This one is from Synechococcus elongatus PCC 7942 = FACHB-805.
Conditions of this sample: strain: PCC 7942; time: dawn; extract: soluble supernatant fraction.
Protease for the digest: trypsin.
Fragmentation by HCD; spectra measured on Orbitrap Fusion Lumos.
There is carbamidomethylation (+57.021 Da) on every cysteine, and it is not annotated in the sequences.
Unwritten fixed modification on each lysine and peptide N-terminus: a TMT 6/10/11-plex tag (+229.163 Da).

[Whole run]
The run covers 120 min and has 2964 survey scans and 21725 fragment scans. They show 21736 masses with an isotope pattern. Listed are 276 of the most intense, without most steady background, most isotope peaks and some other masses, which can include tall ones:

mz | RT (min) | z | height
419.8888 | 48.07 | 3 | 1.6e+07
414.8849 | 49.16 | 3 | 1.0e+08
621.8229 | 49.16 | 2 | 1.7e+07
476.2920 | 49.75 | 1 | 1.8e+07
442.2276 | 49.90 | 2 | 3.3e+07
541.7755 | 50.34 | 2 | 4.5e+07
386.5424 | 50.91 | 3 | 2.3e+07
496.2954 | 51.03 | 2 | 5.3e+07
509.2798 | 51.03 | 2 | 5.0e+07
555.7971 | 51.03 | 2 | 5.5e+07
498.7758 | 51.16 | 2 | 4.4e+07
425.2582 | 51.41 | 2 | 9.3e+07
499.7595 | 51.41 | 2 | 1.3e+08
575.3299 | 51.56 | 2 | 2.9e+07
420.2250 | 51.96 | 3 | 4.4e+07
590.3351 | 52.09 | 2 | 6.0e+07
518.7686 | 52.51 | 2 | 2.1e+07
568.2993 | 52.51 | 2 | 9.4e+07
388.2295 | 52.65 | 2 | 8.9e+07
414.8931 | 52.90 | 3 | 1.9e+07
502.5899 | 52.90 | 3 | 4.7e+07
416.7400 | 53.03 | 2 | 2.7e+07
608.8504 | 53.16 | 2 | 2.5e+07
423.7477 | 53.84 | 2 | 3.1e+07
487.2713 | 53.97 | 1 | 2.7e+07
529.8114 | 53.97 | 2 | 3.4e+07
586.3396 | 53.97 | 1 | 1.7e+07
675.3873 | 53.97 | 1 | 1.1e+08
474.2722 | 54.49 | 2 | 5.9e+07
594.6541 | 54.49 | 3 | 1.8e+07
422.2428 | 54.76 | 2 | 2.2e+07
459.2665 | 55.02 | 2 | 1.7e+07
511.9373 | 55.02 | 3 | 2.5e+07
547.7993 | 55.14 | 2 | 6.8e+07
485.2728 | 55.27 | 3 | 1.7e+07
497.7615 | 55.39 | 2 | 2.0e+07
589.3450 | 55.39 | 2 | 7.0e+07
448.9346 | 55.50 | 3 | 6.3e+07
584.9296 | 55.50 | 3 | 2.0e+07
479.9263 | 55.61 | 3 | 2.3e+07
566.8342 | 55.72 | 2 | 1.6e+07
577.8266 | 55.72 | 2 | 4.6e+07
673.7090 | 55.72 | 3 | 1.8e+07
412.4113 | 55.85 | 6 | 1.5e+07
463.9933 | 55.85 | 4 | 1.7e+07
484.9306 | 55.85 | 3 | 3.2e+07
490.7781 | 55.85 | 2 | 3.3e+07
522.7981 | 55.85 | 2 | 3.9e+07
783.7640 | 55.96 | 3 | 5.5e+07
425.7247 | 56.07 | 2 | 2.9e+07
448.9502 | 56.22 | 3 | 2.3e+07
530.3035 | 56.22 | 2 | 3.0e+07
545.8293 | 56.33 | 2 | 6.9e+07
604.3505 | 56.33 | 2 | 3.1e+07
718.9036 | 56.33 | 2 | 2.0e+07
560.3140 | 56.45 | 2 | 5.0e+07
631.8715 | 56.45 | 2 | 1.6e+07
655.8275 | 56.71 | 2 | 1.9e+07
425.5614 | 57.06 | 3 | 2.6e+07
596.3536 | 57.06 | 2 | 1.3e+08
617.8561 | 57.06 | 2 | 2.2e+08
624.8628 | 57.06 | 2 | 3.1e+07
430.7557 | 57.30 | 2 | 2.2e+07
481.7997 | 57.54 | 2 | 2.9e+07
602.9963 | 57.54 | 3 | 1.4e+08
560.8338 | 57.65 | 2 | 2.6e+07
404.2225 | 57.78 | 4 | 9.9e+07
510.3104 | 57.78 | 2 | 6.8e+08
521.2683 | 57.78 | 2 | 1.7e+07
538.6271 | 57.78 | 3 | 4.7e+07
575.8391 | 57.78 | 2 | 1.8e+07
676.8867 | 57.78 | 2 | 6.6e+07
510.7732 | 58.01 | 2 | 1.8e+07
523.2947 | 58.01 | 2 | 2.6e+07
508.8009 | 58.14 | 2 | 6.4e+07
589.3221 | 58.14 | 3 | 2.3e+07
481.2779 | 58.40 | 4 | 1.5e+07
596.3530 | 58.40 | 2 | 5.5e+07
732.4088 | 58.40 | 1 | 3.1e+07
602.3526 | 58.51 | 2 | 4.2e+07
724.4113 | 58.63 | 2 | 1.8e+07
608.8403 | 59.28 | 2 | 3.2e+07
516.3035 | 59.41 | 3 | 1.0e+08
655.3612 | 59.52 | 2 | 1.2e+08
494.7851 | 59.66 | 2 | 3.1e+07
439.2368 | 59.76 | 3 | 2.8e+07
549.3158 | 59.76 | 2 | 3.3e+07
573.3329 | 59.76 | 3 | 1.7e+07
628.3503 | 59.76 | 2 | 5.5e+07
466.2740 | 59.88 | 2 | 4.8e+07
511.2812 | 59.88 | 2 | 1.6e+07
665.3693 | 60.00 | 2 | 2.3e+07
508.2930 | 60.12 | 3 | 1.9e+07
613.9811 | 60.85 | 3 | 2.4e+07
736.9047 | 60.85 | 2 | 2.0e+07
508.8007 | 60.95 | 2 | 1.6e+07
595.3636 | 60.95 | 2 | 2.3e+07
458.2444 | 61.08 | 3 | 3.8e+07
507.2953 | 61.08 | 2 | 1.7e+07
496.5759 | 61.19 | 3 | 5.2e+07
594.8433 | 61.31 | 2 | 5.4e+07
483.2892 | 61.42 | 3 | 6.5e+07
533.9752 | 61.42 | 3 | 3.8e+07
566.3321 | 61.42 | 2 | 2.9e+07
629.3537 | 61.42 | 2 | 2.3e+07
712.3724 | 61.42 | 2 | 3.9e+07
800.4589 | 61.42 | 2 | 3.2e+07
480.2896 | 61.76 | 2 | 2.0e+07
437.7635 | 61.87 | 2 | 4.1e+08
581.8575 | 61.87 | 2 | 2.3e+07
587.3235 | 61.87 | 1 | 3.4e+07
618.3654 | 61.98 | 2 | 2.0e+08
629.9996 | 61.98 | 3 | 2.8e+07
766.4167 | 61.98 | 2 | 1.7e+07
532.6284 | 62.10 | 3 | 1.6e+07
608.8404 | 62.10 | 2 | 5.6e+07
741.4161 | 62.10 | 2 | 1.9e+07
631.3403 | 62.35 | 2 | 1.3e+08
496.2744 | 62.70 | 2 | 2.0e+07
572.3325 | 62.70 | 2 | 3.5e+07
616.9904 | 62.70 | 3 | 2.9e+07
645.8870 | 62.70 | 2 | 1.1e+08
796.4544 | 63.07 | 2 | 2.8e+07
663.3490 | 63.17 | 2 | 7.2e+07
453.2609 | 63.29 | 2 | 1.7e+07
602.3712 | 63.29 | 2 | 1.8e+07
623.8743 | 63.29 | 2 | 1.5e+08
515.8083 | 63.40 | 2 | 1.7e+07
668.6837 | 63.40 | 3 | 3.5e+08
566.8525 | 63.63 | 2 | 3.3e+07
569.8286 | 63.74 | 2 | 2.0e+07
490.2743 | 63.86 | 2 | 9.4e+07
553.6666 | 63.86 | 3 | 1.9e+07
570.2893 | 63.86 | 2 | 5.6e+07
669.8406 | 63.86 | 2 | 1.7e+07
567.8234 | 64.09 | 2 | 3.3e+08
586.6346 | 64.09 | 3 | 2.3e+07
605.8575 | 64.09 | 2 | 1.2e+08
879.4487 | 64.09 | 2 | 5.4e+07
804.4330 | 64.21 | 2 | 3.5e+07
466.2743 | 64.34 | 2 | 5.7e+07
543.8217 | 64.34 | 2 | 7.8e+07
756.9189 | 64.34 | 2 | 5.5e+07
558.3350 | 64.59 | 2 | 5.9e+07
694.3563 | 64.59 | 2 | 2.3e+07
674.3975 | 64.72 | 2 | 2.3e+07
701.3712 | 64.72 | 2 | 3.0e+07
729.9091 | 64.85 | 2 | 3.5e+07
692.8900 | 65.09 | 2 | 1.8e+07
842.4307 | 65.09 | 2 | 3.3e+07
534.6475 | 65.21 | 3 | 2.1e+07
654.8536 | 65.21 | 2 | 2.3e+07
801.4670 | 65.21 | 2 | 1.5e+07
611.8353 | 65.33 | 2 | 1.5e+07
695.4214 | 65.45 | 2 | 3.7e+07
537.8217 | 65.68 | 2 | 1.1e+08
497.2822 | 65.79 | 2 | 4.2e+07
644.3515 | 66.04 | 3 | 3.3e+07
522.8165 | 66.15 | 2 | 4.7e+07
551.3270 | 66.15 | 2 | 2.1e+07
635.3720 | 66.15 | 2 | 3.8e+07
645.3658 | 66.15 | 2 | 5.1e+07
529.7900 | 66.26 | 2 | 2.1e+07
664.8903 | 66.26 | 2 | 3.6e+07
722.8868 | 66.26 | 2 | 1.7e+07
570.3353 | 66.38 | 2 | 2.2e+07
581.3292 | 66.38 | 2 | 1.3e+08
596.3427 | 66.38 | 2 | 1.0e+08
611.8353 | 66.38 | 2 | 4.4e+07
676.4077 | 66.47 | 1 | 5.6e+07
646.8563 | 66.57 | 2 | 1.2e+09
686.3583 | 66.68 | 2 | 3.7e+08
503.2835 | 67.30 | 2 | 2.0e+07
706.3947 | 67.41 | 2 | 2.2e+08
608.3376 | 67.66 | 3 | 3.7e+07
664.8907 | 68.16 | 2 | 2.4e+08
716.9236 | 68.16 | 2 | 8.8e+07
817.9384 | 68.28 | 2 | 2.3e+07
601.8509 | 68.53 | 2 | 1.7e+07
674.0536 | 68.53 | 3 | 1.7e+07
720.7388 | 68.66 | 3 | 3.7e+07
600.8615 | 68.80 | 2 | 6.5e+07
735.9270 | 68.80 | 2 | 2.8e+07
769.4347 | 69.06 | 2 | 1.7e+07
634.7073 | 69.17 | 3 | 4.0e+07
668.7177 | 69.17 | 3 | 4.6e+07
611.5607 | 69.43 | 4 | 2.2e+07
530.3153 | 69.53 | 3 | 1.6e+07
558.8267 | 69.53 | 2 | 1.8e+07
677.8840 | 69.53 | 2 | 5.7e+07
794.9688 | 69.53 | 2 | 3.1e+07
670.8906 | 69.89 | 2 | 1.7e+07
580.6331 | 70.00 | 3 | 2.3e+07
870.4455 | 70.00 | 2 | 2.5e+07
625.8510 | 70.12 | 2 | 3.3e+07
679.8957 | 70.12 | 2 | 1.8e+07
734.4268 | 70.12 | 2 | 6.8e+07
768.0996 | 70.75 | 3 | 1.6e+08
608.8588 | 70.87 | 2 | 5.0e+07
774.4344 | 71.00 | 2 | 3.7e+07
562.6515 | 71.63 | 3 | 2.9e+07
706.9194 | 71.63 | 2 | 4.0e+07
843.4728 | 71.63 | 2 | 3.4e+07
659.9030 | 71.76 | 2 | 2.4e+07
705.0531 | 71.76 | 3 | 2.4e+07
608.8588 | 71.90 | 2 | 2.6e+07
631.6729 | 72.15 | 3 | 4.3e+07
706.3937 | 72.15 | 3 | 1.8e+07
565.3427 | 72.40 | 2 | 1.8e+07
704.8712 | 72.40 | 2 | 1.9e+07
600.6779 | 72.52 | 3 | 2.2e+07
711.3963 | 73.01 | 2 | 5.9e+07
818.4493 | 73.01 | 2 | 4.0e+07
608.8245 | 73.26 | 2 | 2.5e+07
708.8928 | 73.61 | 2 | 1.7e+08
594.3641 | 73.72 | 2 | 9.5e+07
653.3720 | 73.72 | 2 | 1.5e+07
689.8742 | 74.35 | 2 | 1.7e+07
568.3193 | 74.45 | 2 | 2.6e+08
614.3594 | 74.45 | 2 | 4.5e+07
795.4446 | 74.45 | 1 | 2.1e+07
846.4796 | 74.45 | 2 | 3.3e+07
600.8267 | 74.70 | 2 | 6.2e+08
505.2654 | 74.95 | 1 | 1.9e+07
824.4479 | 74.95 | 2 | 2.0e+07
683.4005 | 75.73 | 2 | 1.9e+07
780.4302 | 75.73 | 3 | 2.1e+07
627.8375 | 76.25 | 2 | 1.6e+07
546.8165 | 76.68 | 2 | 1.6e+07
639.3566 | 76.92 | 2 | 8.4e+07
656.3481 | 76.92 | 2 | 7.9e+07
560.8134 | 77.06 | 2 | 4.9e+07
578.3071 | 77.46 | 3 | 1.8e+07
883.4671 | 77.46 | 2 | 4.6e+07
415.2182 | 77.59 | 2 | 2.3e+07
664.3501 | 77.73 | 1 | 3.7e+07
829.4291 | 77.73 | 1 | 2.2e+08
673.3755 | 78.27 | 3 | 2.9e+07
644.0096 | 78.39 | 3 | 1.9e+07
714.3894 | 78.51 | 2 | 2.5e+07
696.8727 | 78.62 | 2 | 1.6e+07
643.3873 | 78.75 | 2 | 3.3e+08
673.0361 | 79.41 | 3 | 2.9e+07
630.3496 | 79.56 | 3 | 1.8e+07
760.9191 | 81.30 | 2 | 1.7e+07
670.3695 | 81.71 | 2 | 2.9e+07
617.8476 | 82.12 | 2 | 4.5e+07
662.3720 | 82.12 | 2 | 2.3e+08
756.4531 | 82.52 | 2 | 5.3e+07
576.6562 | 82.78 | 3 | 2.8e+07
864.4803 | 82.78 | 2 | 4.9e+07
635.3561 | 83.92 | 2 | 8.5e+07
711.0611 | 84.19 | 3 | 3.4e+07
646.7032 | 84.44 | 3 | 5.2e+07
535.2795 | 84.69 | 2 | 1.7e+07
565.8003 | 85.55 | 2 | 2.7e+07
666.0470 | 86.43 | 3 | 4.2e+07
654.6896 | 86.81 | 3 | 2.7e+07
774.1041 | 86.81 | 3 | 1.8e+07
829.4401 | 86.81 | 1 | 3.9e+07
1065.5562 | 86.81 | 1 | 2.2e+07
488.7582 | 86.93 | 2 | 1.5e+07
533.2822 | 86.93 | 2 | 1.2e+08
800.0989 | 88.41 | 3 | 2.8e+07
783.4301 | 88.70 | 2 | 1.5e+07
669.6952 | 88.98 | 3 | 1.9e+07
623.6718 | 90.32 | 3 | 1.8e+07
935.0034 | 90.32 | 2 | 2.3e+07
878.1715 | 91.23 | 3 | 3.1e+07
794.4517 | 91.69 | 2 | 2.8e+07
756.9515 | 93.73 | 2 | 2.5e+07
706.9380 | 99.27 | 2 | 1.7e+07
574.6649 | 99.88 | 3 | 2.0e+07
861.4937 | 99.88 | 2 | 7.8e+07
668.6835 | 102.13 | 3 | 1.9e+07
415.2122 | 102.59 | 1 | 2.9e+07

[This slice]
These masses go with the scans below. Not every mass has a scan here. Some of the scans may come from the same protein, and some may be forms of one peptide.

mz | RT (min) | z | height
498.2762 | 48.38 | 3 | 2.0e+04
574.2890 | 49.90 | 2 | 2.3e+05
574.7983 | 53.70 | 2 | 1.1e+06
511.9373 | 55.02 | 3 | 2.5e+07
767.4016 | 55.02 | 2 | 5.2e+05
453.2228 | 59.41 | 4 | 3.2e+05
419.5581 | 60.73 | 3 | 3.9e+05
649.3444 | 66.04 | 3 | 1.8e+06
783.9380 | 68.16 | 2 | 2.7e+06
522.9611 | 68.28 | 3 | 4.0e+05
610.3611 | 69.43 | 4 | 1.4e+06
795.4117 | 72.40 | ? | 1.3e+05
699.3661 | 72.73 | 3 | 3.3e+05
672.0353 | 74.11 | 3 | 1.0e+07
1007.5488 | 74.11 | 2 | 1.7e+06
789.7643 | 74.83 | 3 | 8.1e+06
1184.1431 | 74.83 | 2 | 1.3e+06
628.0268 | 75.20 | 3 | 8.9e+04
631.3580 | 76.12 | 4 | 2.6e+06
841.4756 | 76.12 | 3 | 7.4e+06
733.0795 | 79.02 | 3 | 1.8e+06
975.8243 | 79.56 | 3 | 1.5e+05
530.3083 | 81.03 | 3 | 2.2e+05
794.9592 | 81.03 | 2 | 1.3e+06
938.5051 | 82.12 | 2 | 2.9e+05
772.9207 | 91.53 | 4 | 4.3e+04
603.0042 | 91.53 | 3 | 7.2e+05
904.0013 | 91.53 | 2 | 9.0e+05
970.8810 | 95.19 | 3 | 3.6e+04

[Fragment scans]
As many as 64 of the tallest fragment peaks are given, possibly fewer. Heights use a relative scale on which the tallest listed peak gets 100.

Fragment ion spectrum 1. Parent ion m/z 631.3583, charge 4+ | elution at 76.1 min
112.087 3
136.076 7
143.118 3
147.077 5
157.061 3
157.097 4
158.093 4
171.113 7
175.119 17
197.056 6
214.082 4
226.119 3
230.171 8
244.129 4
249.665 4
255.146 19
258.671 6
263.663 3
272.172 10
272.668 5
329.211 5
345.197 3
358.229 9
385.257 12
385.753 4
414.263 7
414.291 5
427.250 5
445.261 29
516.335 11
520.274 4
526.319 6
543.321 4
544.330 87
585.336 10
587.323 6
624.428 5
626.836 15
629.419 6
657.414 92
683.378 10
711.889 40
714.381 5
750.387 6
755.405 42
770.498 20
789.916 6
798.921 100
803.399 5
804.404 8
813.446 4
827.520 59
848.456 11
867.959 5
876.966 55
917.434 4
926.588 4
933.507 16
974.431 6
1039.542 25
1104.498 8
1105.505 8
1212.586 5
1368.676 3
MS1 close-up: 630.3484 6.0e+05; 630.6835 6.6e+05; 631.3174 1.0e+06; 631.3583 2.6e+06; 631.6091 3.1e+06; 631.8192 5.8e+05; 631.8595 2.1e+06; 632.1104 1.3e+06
Matches:
* QSVILGVSSGLGRPEVEAELPR 0.99
Fragment ions: 112.087: immonium R-NH3, 143.118: int(LG-CO), 157.097: int(GV), 158.093: y1-NH3, 171.113: int(LG), 175.119: y1, 226.119: int(GVS-H2O), 230.171: intact tag, 244.129: int(GVS), 255.146: y2-NH3, 272.172: y2, 358.229: b1, 385.257: y3, 427.250: b2-H2O, 445.261: b2, 516.335: a3, 520.274: y9++, 526.319: b3-H2O, 544.330: b3, 585.336: y5, 626.836: y11++, 629.419: a4, 657.414: b4, 683.378: y12++, 711.889: y13++, 714.381: y6, 755.405: y14++, 770.498: b5, 789.916: y15-H2O++, 798.921: y15++, 813.446: y7, 827.520: b6, 848.456: y16++, 867.959: y17-H2O++, 876.966: y17++, 926.588: b7, 933.507: y18++, 1039.542: y9

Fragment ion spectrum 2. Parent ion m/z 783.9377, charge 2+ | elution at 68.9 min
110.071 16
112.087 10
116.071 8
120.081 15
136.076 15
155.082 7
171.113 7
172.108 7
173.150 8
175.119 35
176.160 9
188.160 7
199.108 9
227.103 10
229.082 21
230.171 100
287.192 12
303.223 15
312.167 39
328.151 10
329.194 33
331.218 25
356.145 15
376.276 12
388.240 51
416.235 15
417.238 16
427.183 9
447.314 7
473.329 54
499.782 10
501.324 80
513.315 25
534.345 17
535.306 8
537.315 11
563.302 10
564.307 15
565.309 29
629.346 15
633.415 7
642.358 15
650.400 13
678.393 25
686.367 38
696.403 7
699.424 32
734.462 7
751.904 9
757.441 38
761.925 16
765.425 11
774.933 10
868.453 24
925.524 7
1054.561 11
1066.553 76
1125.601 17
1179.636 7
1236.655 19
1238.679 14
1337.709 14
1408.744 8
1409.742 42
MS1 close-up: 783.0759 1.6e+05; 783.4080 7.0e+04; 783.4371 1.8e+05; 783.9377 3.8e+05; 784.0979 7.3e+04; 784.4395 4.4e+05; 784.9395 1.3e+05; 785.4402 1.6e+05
Matches:
* TGLPTPEEALPGR 0.99
Fragment ions: 112.087: immonium R-NH3, 155.082: int(PG), 171.113: int(GL), 175.119: y1, 199.108: int(PT), 227.103: int(PE), 230.171: intact tag, 303.223: a1, 312.167: y3-NH3, 328.151: int(TPE), 329.194: y3, 331.218: b1, 356.145: int(PEE), 388.240: b2, 427.183: int(PEEA), 473.329: a3, 501.324: b3, 513.315: y5, 642.358: y6, 699.424: b5, 774.933: precursor-H2O++, 868.453: y8, 925.524: b7, 1054.561: b8, 1066.553: y10, 1125.601: b9, 1179.636: y11, 1236.655: y12, 1238.679: b10

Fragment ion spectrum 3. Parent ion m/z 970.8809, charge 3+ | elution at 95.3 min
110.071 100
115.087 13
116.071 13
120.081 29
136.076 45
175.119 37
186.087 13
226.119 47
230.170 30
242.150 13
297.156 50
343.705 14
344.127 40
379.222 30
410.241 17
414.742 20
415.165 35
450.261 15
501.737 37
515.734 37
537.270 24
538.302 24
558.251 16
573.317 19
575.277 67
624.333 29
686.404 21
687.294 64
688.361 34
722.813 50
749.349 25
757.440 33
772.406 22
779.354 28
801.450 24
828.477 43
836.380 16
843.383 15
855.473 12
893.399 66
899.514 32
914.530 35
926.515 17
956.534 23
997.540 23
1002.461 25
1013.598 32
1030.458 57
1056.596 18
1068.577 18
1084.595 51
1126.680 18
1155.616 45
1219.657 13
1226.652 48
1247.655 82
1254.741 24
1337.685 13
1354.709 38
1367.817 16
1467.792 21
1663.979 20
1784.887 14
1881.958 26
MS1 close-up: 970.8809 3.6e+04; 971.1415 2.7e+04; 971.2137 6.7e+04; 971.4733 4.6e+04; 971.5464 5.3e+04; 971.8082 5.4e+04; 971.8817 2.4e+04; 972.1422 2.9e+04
Matches:
* SQQLAAAGQYPQALQLVLLIPTSDR 0.99
Fragment ions: 136.076: immonium Y, 175.119: y1, 230.170: intact tag, 297.156: int(PQA), 410.241: int(PQAL), 538.302: int(PQALQ), 558.251: y5-NH3, 573.317: b3, 575.277: y5, 686.404: b4, 688.361: y6, 757.440: b5, 801.450: y7, 828.477: b6, 899.514: b7, 914.530: y8, 956.534: b8, 1013.598: y9, 1056.596: a9, 1084.595: b9, 1126.680: y10, 1219.657: a10, 1247.655: b10, 1254.741: y11, 1367.817: y12, 1663.979: y15
Looks chimeric with: CFPDSGHPMDALQASAAALGLFYSR (3+), giving 537.270: b2, 749.349: b4, 836.380: b5, 855.473: y7, 893.399: b6, 926.515: y8, 997.540: y9, 1030.458: b7, 1068.577: y10, 1155.616: y11, 1226.652: y12, 1354.709: y13, 1467.792: y14, 1784.887: y17, 1881.958: y18

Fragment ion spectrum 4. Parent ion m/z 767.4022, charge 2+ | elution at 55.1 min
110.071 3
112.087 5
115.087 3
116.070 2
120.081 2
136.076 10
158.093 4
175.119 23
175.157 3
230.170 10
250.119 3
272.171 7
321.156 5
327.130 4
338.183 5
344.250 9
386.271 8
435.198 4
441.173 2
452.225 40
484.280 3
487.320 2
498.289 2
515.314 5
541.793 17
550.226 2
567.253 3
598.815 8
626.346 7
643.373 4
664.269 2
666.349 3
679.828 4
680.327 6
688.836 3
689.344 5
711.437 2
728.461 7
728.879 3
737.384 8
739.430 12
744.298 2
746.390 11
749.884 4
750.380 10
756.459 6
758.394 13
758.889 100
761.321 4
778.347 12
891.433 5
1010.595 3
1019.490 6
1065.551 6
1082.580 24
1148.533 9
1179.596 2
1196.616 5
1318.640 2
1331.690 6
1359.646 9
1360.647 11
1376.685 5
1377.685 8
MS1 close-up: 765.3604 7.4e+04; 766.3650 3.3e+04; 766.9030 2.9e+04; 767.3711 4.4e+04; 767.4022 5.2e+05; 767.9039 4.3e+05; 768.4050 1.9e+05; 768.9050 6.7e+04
Matches:
* REQLPNDNYR 0.99
Fragment ions: 112.087: immonium R-NH3, 136.076: immonium Y, 158.093: y1-NH3, 175.119: y1, 230.170: intact tag, 321.156: y2-NH3, 327.130: int(PND), 338.183: y2, 386.271: b1, 435.198: y3-NH3, 441.173: int(PNDN), 452.225: y3, 484.280: b6++, 487.320: a2, 498.289: b2-NH3, 515.314: b2, 541.793: b7++, 550.226: y4-NH3, 567.253: y4, 598.815: b8++, 626.346: b3-NH3, 643.373: b3, 664.269: y5-NH3, 728.461: a4, 739.430: b4-NH3, 756.459: b4, 758.394: precursor-H2O++, 758.889: precursor-NH3++, 761.321: y6-NH3, 778.347: y6, 891.433: y7, 1019.490: y8, 1065.551: b7-NH3, 1082.580: b7, 1148.533: y9, 1179.596: b8-NH3, 1196.616: b8

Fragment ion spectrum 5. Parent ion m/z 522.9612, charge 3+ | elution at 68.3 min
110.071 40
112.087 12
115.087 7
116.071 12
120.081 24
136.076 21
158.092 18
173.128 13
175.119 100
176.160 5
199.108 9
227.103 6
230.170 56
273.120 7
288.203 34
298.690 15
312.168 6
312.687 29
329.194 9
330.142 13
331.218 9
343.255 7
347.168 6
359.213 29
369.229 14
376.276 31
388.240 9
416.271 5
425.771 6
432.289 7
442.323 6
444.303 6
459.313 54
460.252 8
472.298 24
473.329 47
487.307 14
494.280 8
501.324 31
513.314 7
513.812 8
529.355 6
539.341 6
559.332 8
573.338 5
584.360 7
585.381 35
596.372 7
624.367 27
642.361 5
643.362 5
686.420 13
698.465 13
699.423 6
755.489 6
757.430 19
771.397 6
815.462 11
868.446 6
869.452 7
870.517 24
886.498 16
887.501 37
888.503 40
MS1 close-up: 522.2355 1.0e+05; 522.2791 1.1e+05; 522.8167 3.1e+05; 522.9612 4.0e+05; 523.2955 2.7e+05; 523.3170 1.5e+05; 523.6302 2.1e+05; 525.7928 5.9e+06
The same neutral mass as scan 2, in a different charge state. Shared peaks include scan 2's b2, b3, b5, y1, y3, y5, y6 and y8.
Matches:
* TGLPTPEEALPGR 0.99
Fragment ions: 112.087: immonium R-NH3, 158.092: y1-NH3, 175.119: y1, 230.170: intact tag, 312.168: y3-NH3, 329.194: y3, 331.218: b1, 388.240: b2, 473.329: a3, 501.324: b3, 513.314: y5, 642.361: y6, 699.423: b5, 771.397: y7, 868.446: y8

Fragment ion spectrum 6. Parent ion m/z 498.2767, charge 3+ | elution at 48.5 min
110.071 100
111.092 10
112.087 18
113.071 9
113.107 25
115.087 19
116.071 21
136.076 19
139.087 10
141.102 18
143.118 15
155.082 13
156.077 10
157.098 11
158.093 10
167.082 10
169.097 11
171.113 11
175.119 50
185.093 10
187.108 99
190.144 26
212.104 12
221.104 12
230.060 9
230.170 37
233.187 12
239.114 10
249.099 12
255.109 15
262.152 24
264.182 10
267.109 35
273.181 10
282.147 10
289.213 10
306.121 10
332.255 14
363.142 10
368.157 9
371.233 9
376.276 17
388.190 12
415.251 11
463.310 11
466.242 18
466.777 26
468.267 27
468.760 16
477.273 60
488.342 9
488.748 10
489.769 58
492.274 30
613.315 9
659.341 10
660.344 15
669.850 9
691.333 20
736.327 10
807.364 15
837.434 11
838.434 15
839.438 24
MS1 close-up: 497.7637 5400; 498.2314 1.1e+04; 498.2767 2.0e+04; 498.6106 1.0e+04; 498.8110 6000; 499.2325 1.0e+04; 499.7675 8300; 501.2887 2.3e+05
Matches: no peptide assigned

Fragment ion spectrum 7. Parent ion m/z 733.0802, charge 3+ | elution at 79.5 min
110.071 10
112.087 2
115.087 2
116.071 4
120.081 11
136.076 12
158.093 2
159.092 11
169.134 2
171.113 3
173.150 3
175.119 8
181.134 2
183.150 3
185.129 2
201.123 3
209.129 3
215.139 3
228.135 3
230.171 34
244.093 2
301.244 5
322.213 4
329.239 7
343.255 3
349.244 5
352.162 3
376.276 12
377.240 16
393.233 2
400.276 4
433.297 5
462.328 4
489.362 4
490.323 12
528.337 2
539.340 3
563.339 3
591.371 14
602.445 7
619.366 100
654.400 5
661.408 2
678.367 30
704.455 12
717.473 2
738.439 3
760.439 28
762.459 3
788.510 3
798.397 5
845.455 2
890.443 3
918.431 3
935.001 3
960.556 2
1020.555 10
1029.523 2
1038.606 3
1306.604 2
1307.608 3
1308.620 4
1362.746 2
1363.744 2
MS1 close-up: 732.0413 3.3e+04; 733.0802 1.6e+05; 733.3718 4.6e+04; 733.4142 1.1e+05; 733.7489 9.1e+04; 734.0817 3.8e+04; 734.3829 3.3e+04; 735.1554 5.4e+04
Matches:
* VAYDPDRISYADLLK 0.99
Fragment ions: 112.087: immonium R-NH3, 136.076: immonium Y, 230.171: intact tag, 301.244: a1, 329.239: b1, 376.276: y1, 400.276: b2, 489.362: y2, 563.339: b3, 602.445: y3, 654.400: y9++, 678.367: b4, 717.473: y4, 760.439: y11++, 788.510: y5, 798.397: b12++, 890.443: b6, 935.001: y14++, 1029.523: b7-NH3, 1038.606: y7

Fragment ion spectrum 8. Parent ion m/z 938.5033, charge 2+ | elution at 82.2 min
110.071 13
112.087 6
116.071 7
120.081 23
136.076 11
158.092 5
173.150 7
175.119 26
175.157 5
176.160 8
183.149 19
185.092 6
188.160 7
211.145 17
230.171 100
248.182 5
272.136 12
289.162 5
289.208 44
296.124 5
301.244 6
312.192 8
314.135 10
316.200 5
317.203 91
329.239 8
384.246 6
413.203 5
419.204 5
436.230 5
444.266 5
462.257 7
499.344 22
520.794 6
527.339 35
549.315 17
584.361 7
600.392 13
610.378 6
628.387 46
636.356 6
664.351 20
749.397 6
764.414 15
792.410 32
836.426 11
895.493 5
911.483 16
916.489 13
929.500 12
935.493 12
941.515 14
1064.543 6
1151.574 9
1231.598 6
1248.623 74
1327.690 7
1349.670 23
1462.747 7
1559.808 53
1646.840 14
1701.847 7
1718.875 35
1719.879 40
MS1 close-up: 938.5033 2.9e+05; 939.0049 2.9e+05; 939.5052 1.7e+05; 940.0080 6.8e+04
Matches:
* SPLTPSEVSAELFNR 0.99
Fragment ions: 112.087: immonium R-NH3, 120.081: immonium F, 158.092: y1-NH3, 175.119: y1, 183.149: int(PL-CO), 185.092: int(PS), 211.145: int(PL), 230.171: intact tag, 272.136: y2-NH3, 289.162: y2, 289.208: a1, 296.124: int(PSE-H2O), 312.192: int(PLT), 314.135: int(PSE), 317.203: b1, 413.203: int(PSEV), 419.204: y3-NH3, 436.230: y3, 499.344: a3, 527.339: b3, 549.315: y4, 600.392: a4, 610.378: b4-H2O, 628.387: b4, 749.397: y6, 836.426: y7, 929.500: precursor-H2O++, 935.493: y8, 941.515: b7, 1064.543: y9, 1151.574: y10, 1231.598: y11-NH3, 1248.623: y11, 1327.690: b11, 1349.670: y12, 1462.747: y13, 1559.808: y14

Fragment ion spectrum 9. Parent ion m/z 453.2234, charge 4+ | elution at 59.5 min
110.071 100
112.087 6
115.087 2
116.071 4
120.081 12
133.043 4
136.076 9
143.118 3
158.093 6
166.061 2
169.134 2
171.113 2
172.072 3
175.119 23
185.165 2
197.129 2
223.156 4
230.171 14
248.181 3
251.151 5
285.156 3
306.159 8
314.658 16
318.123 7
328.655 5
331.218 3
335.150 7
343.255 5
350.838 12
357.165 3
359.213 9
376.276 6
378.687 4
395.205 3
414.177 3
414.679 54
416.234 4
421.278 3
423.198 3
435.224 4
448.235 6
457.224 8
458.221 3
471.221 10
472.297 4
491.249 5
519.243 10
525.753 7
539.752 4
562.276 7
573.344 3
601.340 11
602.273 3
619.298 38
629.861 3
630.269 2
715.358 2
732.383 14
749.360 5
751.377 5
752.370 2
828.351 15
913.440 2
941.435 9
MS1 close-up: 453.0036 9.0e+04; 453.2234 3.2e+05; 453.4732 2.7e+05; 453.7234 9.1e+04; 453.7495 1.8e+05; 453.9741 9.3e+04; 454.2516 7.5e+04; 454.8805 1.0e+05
Matches:
* ECHGDLHLGNLCR 0.99
Fragment ions: 110.071: immonium H, 112.087: immonium R-NH3, 133.043: immonium C(cam), 143.118: int(LG-CO), 158.093: y1-NH3, 171.113: int(LG), 172.072: int(GN), 175.119: y1, 223.156: int(LH-CO), 230.171: intact tag, 251.151: int(LH), 285.156: int(LGN), 318.123: y2-NH3, 328.655: b3++, 331.218: a1, 335.150: y2, 357.165: b4++, 359.213: b1, 414.679: b5++, 423.198: int(HGDL), 435.224: y7++, 448.235: y3, 471.221: b6++, 491.249: a2, 519.243: b2, 539.752: b7++, 562.276: y4, 602.273: y5-NH3, 619.298: y5, 715.358: y6-NH3, 732.383: y6, 828.351: b5, 913.440: a6, 941.435: b6

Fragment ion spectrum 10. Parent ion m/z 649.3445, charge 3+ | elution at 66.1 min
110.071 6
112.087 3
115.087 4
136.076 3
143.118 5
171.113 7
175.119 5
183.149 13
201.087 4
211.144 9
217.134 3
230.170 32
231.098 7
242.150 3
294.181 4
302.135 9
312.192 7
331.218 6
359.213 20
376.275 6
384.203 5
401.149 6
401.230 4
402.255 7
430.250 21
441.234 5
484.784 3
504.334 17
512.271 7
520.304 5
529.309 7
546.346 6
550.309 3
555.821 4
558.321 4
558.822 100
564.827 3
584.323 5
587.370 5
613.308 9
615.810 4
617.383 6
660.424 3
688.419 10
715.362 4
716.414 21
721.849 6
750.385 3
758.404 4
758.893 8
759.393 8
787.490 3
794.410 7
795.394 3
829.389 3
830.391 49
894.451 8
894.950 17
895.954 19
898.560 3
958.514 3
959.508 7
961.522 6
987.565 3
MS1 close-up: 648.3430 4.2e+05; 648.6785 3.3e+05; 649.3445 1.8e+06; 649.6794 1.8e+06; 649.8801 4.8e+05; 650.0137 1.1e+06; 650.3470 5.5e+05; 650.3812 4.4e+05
Matches:
* EAPGMDPFRPDQK 0.99
Fragment ions: 112.087: immonium R-NH3, 230.170: intact tag, 331.218: a1, 359.213: b1, 376.275: y1, 401.149: int(PGMD), 401.230: int(PFR), 402.255: a2, 430.250: b2, 504.334: y2, 550.309: y7-NH3++, 558.822: y7++, 584.323: b4, 613.308: int(PFRPD), 615.810: b9++, 715.362: b5, 716.414: y4, 721.849: b11++, 750.385: y11-NH3++, 758.893: y11++, 759.393: y11++ isotope, 794.410: y12++, 830.391: b6

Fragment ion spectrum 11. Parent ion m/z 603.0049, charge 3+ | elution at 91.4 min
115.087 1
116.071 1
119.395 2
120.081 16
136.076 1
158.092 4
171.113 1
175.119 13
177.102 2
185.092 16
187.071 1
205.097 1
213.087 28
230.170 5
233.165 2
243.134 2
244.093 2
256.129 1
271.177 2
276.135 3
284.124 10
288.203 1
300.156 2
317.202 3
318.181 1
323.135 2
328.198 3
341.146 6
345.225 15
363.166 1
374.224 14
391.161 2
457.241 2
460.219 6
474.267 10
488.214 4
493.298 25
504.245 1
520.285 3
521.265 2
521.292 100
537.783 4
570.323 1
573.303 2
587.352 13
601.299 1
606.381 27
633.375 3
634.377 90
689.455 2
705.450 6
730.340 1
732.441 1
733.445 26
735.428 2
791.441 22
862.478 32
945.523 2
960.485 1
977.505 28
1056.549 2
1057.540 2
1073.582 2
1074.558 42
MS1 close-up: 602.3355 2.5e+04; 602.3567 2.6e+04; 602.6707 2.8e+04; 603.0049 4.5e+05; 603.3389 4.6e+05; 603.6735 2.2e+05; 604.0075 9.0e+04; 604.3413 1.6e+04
Matches:
* SGFIVPDAGFLEGLR 0.99
Fragment ions: 120.081: immonium F, 158.092: y1-NH3, 171.113: int(GL), 175.119: y1, 177.102: int(GF-CO), 185.092: int(PD-CO), 187.071: int(DA), 205.097: int(GF), 213.087: int(PD), 230.170: intact tag, 243.134: int(LE), 244.093: int(DAG), 271.177: y2-NH3, 276.135: int(AGF), 284.124: int(PDA), 288.203: y2, 300.156: int(LEG), 317.202: b1, 318.181: int(GFI), 328.198: y3-NH3, 341.146: int(PDAG), 345.225: y3, 374.224: b2, 391.161: int(DAGF), 457.241: y4-NH3, 474.267: y4, 488.214: int(PDAGF), 493.298: a3, 521.292: b3, 537.783: y10++, 570.323: y5-NH3, 587.352: y5, 601.299: int(PDAGFL), 606.381: a4, 634.377: b4, 705.450: a5, 733.445: b5, 791.441: y7, 862.478: y8, 945.523: b7, 960.485: y9-NH3, 977.505: y9, 1056.549: y10-H2O, 1057.540: y10-NH3, 1073.582: b9, 1074.558: y10

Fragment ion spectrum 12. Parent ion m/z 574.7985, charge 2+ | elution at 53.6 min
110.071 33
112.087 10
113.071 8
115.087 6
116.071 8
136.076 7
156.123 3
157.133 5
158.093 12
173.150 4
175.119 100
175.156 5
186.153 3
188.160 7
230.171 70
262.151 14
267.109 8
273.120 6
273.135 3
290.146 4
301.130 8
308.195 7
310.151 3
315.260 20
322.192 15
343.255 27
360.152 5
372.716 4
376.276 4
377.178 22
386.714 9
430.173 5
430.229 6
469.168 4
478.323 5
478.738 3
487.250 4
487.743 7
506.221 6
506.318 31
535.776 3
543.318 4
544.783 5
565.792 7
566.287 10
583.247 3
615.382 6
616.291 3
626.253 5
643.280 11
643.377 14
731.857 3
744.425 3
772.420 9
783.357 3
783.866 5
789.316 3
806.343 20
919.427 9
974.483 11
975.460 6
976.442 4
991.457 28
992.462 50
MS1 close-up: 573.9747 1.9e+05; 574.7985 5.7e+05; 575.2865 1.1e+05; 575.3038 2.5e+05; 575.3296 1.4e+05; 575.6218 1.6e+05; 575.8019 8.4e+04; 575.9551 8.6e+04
Matches:
* LYHESDR 0.99
Fragment ions: 110.071: immonium H, 112.087: immonium R-NH3, 136.076: immonium Y, 158.093: y1-NH3, 175.119: y1, 230.171: intact tag, 267.109: int(HE), 273.120: y2-NH3, 273.135: int(YH-CO), 290.146: y2, 301.130: int(YH), 315.260: a1, 343.255: b1, 360.152: y3-NH3, 377.178: y3, 386.714: b4++, 430.173: int(YHE), 430.229: b5++, 469.168: int(HESD), 478.323: a2, 478.738: b6-H2O++, 487.743: b6++, 506.221: y4, 506.318: b2, 565.792: precursor-H2O++, 566.287: precursor-NH3++, 615.382: a3, 626.253: y5-NH3, 643.280: y5, 643.377: b3, 744.425: a4, 772.420: b4, 789.316: y6-NH3, 806.343: y6, 974.483: b6

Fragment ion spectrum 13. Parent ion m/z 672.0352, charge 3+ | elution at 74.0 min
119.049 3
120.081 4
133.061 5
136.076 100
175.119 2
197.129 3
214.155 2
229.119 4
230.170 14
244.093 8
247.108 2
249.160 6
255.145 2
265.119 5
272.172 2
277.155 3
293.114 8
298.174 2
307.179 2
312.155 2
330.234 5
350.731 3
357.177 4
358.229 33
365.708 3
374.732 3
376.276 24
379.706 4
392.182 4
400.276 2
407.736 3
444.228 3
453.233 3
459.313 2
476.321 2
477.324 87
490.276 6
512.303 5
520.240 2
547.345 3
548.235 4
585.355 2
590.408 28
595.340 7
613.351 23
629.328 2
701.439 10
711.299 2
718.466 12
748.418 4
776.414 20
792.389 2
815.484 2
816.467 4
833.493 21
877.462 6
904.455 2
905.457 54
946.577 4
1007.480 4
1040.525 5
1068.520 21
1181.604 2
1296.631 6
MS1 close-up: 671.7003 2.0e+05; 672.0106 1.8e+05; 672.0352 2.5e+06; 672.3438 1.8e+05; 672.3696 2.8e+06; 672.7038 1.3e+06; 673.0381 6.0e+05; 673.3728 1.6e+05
Matches:
* QPGTYEYLDQITK 0.99
Fragment ions: 136.076: immonium Y, 229.119: int(LD), 230.170: intact tag, 244.093: int(DQ), 247.108: int(TY-H2O), 249.160: int(YL-CO), 265.119: int(TY), 277.155: int(YL), 293.114: int(YE), 330.234: a1, 350.731: y4-H2O++, 357.177: int(LDQ), 358.229: b1, 376.276: y1, 392.182: int(YLD), 459.313: y2-H2O, 477.324: y2, 512.303: b3, 520.240: int(YLDQ), 548.235: int(PGTYE), 585.355: a4, 590.408: y3, 595.340: b4-H2O, 613.351: b4, 701.439: y4-NH3, 711.299: int(PGTYEY), 718.466: y4, 748.418: a5, 776.414: b5, 815.484: y5-H2O, 816.467: y5-NH3, 833.493: y5, 877.462: a6, 905.457: b6, 946.577: y6, 1040.525: a7, 1068.520: b7, 1181.604: b8, 1296.631: b9

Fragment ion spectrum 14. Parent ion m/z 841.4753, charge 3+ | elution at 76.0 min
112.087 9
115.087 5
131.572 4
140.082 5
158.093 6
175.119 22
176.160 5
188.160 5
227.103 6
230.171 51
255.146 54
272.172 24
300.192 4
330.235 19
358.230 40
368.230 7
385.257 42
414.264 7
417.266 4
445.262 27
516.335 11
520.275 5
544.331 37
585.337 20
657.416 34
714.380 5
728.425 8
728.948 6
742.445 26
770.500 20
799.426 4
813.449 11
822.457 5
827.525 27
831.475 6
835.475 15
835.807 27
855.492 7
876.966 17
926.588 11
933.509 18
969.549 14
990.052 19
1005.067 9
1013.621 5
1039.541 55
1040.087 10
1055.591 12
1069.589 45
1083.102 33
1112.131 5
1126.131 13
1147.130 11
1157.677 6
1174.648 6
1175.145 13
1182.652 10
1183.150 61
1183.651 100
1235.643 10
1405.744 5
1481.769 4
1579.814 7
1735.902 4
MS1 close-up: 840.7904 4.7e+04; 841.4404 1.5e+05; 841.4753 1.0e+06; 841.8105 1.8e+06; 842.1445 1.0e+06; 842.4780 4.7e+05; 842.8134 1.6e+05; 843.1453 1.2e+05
The same neutral mass as scan 1, in a different charge state and at about the same time. Shared peaks include scan 1's y3, y5, y6, y7, y9, y9++, y17++ and y18++.
Matches:
* QSVILGVSSGLGRPEVEAELPR 0.99
Fragment ions: 112.087: immonium R-NH3, 158.093: y1-NH3, 175.119: y1, 227.103: int(PE), 230.171: intact tag, 255.146: y2-NH3, 272.172: y2, 300.192: int(SVI), 330.235: a1, 358.230: b1, 368.230: y3-NH3, 385.257: y3, 417.266: a2, 445.262: b2, 516.335: a3, 520.275: y9++, 544.331: b3, 585.337: y5, 657.416: b4, 714.380: y6, 742.445: b13++, 770.500: b5, 813.449: y7, 827.525: b6, 835.475: precursor-H2O+++, 835.807: precursor-NH3+++, 855.492: b15++, 876.966: y17++, 926.588: b7, 933.509: y18++, 969.549: b17++, 990.052: y19++, 1005.067: b18++, 1013.621: b8, 1039.541: y9, 1069.589: b19++, 1083.102: y21++, 1126.131: b20++, 1157.677: b10, 1174.648: b21++, 1175.145: b21++ isotope, 1235.643: y11-NH3, 1405.744: y13-NH3, 1579.814: y15-NH3, 1735.902: y17-NH3

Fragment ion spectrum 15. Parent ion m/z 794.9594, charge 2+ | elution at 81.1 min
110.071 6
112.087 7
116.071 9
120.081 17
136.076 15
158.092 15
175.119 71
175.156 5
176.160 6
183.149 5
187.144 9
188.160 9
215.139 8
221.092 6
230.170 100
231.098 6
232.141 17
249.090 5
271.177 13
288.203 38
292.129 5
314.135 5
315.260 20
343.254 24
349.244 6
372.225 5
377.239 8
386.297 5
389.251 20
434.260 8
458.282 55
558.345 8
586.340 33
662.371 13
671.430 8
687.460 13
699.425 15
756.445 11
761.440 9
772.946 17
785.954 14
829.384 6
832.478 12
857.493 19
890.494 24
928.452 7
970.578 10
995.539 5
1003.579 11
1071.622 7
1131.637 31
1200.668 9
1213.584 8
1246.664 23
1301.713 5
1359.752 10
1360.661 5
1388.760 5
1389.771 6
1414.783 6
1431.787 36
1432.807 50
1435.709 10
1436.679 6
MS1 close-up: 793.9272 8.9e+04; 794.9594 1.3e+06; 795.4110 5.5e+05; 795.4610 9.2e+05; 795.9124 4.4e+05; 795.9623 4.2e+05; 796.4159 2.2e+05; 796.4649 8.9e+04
Matches:
* LN[Deamidated]QIGTLTETLR 0.99
Fragment ions: 112.087: immonium R-NH3, 158.092: y1-NH3, 175.119: y1, 187.144: int(TL-CO), 215.139: int(TL), 230.170: intact tag, 231.098: int(TE), 271.177: y2-NH3, 288.203: y2, 315.260: a1, 343.254: b1, 372.225: y3-NH3, 389.251: y3, 458.282: b2, 558.345: a3, 586.340: b3, 671.430: a4, 699.425: b4, 756.445: b5, 785.954: precursor-H2O++, 857.493: b6, 890.494: y8, 970.578: b7, 1003.579: y9, 1071.622: b8, 1131.637: y10, 1200.668: b9, 1246.664: y11, 1301.713: b10

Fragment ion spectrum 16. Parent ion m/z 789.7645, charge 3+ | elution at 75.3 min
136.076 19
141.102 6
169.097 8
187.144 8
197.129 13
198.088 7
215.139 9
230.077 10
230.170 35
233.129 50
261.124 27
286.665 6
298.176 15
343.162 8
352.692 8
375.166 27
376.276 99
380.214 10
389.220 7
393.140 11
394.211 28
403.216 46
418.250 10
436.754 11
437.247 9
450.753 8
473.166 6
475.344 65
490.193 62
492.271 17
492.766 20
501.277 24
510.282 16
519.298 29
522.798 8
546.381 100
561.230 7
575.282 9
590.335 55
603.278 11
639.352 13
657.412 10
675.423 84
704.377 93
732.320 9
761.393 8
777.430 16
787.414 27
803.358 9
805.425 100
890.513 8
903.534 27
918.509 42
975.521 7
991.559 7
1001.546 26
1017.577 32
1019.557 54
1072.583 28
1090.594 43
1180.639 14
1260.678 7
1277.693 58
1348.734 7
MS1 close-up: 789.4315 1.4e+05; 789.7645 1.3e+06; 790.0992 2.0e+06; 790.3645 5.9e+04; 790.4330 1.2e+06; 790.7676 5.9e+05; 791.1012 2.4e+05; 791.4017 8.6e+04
Matches:
* STTANTLTAPYNDLEAVK 0.99
Fragment ions: 136.076: immonium Y, 141.102: int(AP-CO), 169.097: int(AP), 187.144: int(TL-CO), 197.129: int(TL-H2O), 215.139: int(TL), 230.077: int(ND), 230.170: intact tag, 233.129: int(PY-CO), 261.124: int(PY), 343.162: int(NDL), 375.166: int(PYN), 376.276: y1, 393.140: int(YND), 418.250: b2, 475.344: y2, 490.193: int(PYND), 519.298: b3, 546.381: y3, 590.335: b4, 603.278: int(PYNDL), 639.352: y9++, 657.412: y4-H2O, 675.423: y4, 704.377: b5, 732.320: int(PYNDLE), 777.430: a6, 787.414: b6-H2O, 805.425: b6, 890.513: a7, 903.534: y6, 918.509: b7, 975.521: y16++, 991.559: a8, 1001.546: b8-H2O, 1017.577: y7, 1019.557: b8, 1072.583: b9-H2O, 1090.594: b9, 1180.639: y8, 1260.678: y9-NH3, 1277.693: y9, 1348.734: y10

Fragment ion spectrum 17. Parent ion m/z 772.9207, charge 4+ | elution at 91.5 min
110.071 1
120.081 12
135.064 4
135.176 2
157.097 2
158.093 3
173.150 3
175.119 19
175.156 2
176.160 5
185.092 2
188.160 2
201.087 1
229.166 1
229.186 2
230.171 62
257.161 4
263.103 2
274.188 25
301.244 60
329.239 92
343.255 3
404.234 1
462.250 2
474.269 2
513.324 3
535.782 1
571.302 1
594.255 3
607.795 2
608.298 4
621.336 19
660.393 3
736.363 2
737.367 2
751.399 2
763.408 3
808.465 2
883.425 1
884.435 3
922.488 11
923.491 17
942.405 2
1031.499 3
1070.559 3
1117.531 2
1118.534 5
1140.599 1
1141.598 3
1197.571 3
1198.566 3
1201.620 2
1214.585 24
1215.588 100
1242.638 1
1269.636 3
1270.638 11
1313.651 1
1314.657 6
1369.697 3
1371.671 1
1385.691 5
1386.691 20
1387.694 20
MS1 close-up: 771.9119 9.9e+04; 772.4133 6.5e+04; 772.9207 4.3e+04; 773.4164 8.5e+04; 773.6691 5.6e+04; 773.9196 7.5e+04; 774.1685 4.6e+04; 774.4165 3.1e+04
Matches: none found
A peptide near this m/z would explain some peaks: VPSFFDFAEVR (2+), giving 175.119: y1, 274.188: y2, 474.269: y4, 513.324: b3, 621.336: y5, 660.393: b4, 736.363: y6, 883.425: y7, 922.488: b6, 1117.531: y9, 1140.599: b8, 1214.585: y10, 1269.636: b9

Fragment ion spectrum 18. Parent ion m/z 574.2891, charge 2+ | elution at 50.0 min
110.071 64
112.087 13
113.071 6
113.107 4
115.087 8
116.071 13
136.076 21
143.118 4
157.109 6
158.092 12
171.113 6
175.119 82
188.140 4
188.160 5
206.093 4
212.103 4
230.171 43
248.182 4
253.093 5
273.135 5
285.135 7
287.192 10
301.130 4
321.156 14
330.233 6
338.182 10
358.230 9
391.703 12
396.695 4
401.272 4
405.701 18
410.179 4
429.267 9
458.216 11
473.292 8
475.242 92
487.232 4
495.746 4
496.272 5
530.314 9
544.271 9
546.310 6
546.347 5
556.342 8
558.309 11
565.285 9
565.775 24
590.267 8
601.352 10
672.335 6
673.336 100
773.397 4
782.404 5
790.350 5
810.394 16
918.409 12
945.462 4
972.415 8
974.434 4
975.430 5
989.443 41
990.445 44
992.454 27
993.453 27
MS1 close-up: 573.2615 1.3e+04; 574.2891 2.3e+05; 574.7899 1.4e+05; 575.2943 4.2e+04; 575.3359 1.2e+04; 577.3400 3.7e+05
Matches:
* GAAEDHYR 0.99
Fragment ions: 110.071: immonium H, 112.087: immonium R-NH3, 136.076: immonium Y, 157.109: y1-H2O, 158.092: y1-NH3, 175.119: y1, 230.171: intact tag, 253.093: int(DH), 273.135: int(HY-CO), 287.192: b1, 301.130: int(HY), 321.156: y2-NH3, 330.233: a2, 338.182: y2, 358.230: b2, 396.695: b6-H2O++, 401.272: a3, 405.701: b6++, 429.267: b3, 458.216: y3-NH3, 475.242: y3, 487.232: b7++, 530.314: a4, 558.309: b4, 565.285: precursor-H2O++, 565.775: precursor-NH3++, 590.267: y4, 673.336: b5, 782.404: a6, 790.350: y6, 810.394: b6

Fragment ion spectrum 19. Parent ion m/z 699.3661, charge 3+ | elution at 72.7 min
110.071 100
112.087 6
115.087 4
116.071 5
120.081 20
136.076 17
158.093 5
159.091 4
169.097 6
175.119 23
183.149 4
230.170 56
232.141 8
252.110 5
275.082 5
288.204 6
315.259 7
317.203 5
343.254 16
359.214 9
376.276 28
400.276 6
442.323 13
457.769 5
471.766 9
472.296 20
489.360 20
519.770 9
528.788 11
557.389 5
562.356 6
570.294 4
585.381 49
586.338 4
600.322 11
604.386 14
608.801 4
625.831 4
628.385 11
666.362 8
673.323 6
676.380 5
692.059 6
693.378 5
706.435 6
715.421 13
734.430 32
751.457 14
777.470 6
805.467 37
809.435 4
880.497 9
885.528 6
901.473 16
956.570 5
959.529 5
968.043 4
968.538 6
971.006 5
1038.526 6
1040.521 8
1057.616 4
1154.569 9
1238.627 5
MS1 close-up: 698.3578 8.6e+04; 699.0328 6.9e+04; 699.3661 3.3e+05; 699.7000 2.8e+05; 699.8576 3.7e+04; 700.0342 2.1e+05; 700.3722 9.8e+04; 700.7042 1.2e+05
Matches:
* LVYEAHNCEFDLK 0.99
Fragment ions: 110.071: immonium H, 120.081: immonium F, 136.076: immonium Y, 230.170: intact tag, 252.110: int(HN), 275.082: int(NC), 315.259: a1, 343.254: b1, 376.276: y1, 442.323: b2, 471.766: b6++, 489.360: y2, 528.788: b7++, 604.386: y3, 608.801: b8++, 673.323: b9++, 706.435: a4, 734.430: b4, 751.457: y4, 777.470: a5, 805.467: b5, 880.497: y5, 1040.521: y6, 1154.569: y7

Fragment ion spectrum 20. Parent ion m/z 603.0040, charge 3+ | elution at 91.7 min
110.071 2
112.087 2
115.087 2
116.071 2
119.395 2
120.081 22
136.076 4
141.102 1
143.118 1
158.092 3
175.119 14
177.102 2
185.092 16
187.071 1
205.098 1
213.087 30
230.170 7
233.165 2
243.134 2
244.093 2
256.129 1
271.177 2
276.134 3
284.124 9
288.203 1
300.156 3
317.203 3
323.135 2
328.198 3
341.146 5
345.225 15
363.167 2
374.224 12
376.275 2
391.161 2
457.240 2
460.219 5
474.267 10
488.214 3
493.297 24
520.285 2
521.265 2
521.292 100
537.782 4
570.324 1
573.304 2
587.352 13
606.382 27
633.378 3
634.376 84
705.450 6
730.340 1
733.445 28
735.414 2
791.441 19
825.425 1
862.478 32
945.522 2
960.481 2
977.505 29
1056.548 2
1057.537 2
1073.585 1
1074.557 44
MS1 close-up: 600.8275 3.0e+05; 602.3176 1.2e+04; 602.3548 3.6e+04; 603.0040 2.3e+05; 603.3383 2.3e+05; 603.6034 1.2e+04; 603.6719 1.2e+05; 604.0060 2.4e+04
The same precursor as scan 11 and at about the same time. Recurring here: scan 11's y3, y4, y5, y7, y8, y9, y10 and y10++.
Matches:
* SGFIVPDAGFLEGLR 0.99
Fragment ions: 112.087: immonium R-NH3, 120.081: immonium F, 158.092: y1-NH3, 175.119: y1, 177.102: int(GF-CO), 185.092: int(PD-CO), 187.071: int(DA), 205.098: int(GF), 213.087: int(PD), 230.170: intact tag, 243.134: int(LE), 244.093: int(DAG), 271.177: y2-NH3, 276.134: int(AGF), 284.124: int(PDA), 288.203: y2, 300.156: int(LEG), 317.203: b1, 328.198: y3-NH3, 341.146: int(PDAG), 345.225: y3, 374.224: b2, 391.161: int(DAGF), 457.240: y4-NH3, 474.267: y4, 488.214: int(PDAGF), 493.297: a3, 521.292: b3, 537.782: y10++, 570.324: y5-NH3, 587.352: y5, 606.382: a4, 634.376: b4, 705.450: a5, 733.445: b5, 791.441: y7, 862.478: y8, 945.522: b7, 960.481: y9-NH3, 977.505: y9, 1056.548: y10-H2O, 1057.537: y10-NH3, 1073.585: b9, 1074.557: y10

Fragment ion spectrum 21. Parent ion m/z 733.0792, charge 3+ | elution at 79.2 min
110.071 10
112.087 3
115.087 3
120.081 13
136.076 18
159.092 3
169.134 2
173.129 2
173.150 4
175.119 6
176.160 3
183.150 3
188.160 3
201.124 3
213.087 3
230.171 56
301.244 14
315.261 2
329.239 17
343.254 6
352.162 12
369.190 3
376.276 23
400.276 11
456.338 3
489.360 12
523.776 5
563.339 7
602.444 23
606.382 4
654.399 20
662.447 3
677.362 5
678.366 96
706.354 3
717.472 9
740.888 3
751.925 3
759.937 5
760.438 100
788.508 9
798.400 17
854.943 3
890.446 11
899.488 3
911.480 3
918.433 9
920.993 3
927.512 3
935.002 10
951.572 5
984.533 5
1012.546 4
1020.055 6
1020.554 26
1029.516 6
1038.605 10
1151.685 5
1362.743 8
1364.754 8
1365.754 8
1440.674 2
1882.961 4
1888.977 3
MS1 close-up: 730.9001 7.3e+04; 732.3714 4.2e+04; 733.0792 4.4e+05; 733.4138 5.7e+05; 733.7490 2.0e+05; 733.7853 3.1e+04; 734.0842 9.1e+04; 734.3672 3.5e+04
The same precursor as scan 7 and at about the same time. Recurring here: scan 7's y2, y3, y4, y5, y7, y9++, y11++ and y14++.
Matches:
* VAYDPDRISYADLLK 0.99
Fragment ions: 112.087: immonium R-NH3, 136.076: immonium Y, 173.129: int(IS-CO), 201.124: int(IS), 213.087: int(DP), 230.171: intact tag, 301.244: a1, 329.239: b1, 369.190: int(PDR), 376.276: y1, 400.276: b2, 489.360: y2, 523.776: b7++, 563.339: b3, 602.444: y3, 654.399: y9++, 678.366: b4, 717.472: y4, 740.888: b11++, 751.925: y11-NH3++, 760.438: y11++, 788.508: y5, 798.400: b12++, 854.943: b13++, 890.446: b6, 899.488: y13++, 911.480: b14++, 935.002: y14++, 951.572: y6, 1029.516: b7-NH3, 1038.605: y7, 1151.685: y8

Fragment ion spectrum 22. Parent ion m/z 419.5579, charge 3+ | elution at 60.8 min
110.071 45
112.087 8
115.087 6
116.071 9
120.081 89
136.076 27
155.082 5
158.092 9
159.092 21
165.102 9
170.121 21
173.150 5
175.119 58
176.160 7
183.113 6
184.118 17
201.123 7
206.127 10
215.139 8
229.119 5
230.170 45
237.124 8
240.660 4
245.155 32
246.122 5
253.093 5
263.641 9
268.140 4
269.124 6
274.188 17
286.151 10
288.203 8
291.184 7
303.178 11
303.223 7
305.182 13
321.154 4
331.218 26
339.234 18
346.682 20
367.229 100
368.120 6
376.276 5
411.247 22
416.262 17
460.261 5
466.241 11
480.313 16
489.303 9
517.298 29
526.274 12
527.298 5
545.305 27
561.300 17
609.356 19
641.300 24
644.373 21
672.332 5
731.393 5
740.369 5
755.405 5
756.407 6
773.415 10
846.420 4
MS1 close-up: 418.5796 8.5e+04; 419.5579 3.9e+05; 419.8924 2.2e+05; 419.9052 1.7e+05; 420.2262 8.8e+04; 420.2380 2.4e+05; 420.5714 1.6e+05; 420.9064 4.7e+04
Matches:
* TWVDDHVR 0.99
Fragment ions: 110.071: immonium H, 112.087: immonium R-NH3, 158.092: y1-NH3, 159.092: immonium W, 175.119: y1, 206.127: y3++, 230.170: intact tag, 263.641: y4++, 274.188: y2, 303.223: a1, 321.154: y5++, 331.218: b1, 368.120: int(DDH), 411.247: y3, 489.303: a2, 517.298: b2, 526.274: y4, 641.300: y5, 731.393: b4, 740.369: y6, 846.420: b5

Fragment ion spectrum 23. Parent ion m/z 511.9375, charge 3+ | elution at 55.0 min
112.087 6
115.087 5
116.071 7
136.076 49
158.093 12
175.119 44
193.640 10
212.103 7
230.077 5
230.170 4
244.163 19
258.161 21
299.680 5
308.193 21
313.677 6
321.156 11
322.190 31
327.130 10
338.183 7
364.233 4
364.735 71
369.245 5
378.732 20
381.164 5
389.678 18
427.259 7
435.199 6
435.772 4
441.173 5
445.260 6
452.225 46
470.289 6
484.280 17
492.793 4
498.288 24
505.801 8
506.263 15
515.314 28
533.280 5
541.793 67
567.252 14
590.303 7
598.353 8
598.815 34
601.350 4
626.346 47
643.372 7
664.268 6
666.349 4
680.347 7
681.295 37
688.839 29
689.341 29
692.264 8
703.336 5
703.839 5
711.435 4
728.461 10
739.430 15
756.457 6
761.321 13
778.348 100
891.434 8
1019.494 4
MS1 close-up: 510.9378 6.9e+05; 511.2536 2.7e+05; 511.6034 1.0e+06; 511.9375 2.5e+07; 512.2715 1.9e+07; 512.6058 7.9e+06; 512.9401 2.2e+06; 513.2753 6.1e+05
The same neutral mass as scan 4, in a different charge state and at about the same time. The peaks in common include that scan's b8++, y1, y2, y3, y4, y6, y7 and y8.
Matches:
* REQLPNDNYR 0.99
Fragment ions: 112.087: immonium R-NH3, 136.076: immonium Y, 158.093: y1-NH3, 175.119: y1, 193.640: b1++, 212.103: int(PN), 230.077: int(ND), 230.170: intact tag, 258.161: b2++, 313.677: b3-NH3++, 321.156: y2-NH3, 322.190: b3++, 327.130: int(PND), 338.183: y2, 378.732: b4++, 381.164: y6-NH3++, 389.678: y6++, 427.259: b5++, 435.199: y3-NH3, 441.173: int(PNDN), 452.225: y3, 484.280: b6++, 498.288: b2-NH3, 506.263: precursor-NH3+++, 515.314: b2, 533.280: b7-NH3++, 541.793: b7++, 567.252: y4, 590.303: b8-NH3++, 598.815: b8++, 626.346: b3-NH3, 643.372: b3, 664.268: y5-NH3, 680.347: b9++, 681.295: y5, 728.461: a4, 739.430: b4-NH3, 756.457: b4, 761.321: y6-NH3, 778.348: y6, 891.434: y7, 1019.494: y8

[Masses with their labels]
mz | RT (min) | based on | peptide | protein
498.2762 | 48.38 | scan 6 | not assigned | -
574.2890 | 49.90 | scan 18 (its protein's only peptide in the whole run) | GAAEDHYR | TPR repeat (Q31NR5) (rests on one peptide)
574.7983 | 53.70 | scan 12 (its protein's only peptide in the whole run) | LYHESDR | Thioredoxin reductase (Q31QL4) (rests on one peptide)
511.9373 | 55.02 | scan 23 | REQLPNDNYR | nusA
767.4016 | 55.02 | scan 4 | REQLPNDNYR | nusA
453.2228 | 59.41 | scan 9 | ECHGDLHLGNLCR | Gluconokinase (Q31RY9)
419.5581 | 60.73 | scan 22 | TWVDDHVR | Gluconokinase (Q31RY9)
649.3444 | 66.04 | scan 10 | EAPGMDPFRPDQK | zds
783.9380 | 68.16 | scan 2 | TGLPTPEEALPGR | msrA
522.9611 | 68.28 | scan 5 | TGLPTPEEALPGR | msrA
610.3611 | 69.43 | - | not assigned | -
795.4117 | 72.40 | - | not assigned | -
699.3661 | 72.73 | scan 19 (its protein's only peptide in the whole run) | LVYEAHNCEFDLK | Glycosyltransferase (Q31LY8) (rests on one peptide)
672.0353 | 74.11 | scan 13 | QPGTYEYLDQITK | hemL
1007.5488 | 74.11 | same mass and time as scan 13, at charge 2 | QPGTYEYLDQITK | hemL
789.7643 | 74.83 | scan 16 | STTANTLTAPYNDLEAVK | hemL
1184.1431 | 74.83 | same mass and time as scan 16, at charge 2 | STTANTLTAPYNDLEAVK | hemL
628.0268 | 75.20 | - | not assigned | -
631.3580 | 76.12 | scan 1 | QSVILGVSSGLGRPEVEAELPR | nusA
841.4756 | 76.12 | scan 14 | QSVILGVSSGLGRPEVEAELPR | nusA
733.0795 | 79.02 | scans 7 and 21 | VAYDPDRISYADLLK | msrA
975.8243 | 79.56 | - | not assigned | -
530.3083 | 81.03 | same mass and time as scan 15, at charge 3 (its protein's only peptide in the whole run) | LN[Deamidated]QIGTLTETLR | eno (rests on one peptide)
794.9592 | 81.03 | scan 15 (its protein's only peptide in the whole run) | LN[Deamidated]QIGTLTETLR | eno (rests on one peptide)
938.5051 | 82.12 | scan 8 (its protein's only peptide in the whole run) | SPLTPSEVSAELFNR | Riboflavin biosynthesis protein RibD (Q31RT4) (rests on one peptide)
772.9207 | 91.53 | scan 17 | not assigned | -
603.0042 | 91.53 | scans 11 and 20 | SGFIVPDAGFLEGLR | hemL
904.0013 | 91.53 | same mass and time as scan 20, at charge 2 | SGFIVPDAGFLEGLR | hemL
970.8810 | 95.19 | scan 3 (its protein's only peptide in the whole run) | SQQLAAAGQYPQALQLVLLIPTSDR | Uncharacterized protein (Q31P60) (rests on one peptide)

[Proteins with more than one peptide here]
- Scans 1, 4, 14 and 23: 2 peptides of Transcription termination/antitermination protein NusA (nusA, Q31LL7). These scans cover residues 165-196 of its 441 residues.
- Scans 2, 5, 7 and 21: 2 peptides of Peptide methionine sulfoxide reductase MsrA (msrA, Q31LV2). These scans cover residues 9-21 and 102-116 of its 246 residues.
- Scans 9 and 22: 2 peptides of Gluconokinase (Synpcc7942_0148, Q31RY9). These scans cover residues 148-155 and 216-228 of its 514 residues.
- Scans 11, 13, 16 and 20: 3 peptides of Glutamate-1-semialdehyde 2,1-aminomutase (hemL, Q31QJ2). These scans cover residues 179-196, 218-232 and 325-337 of its 433 residues.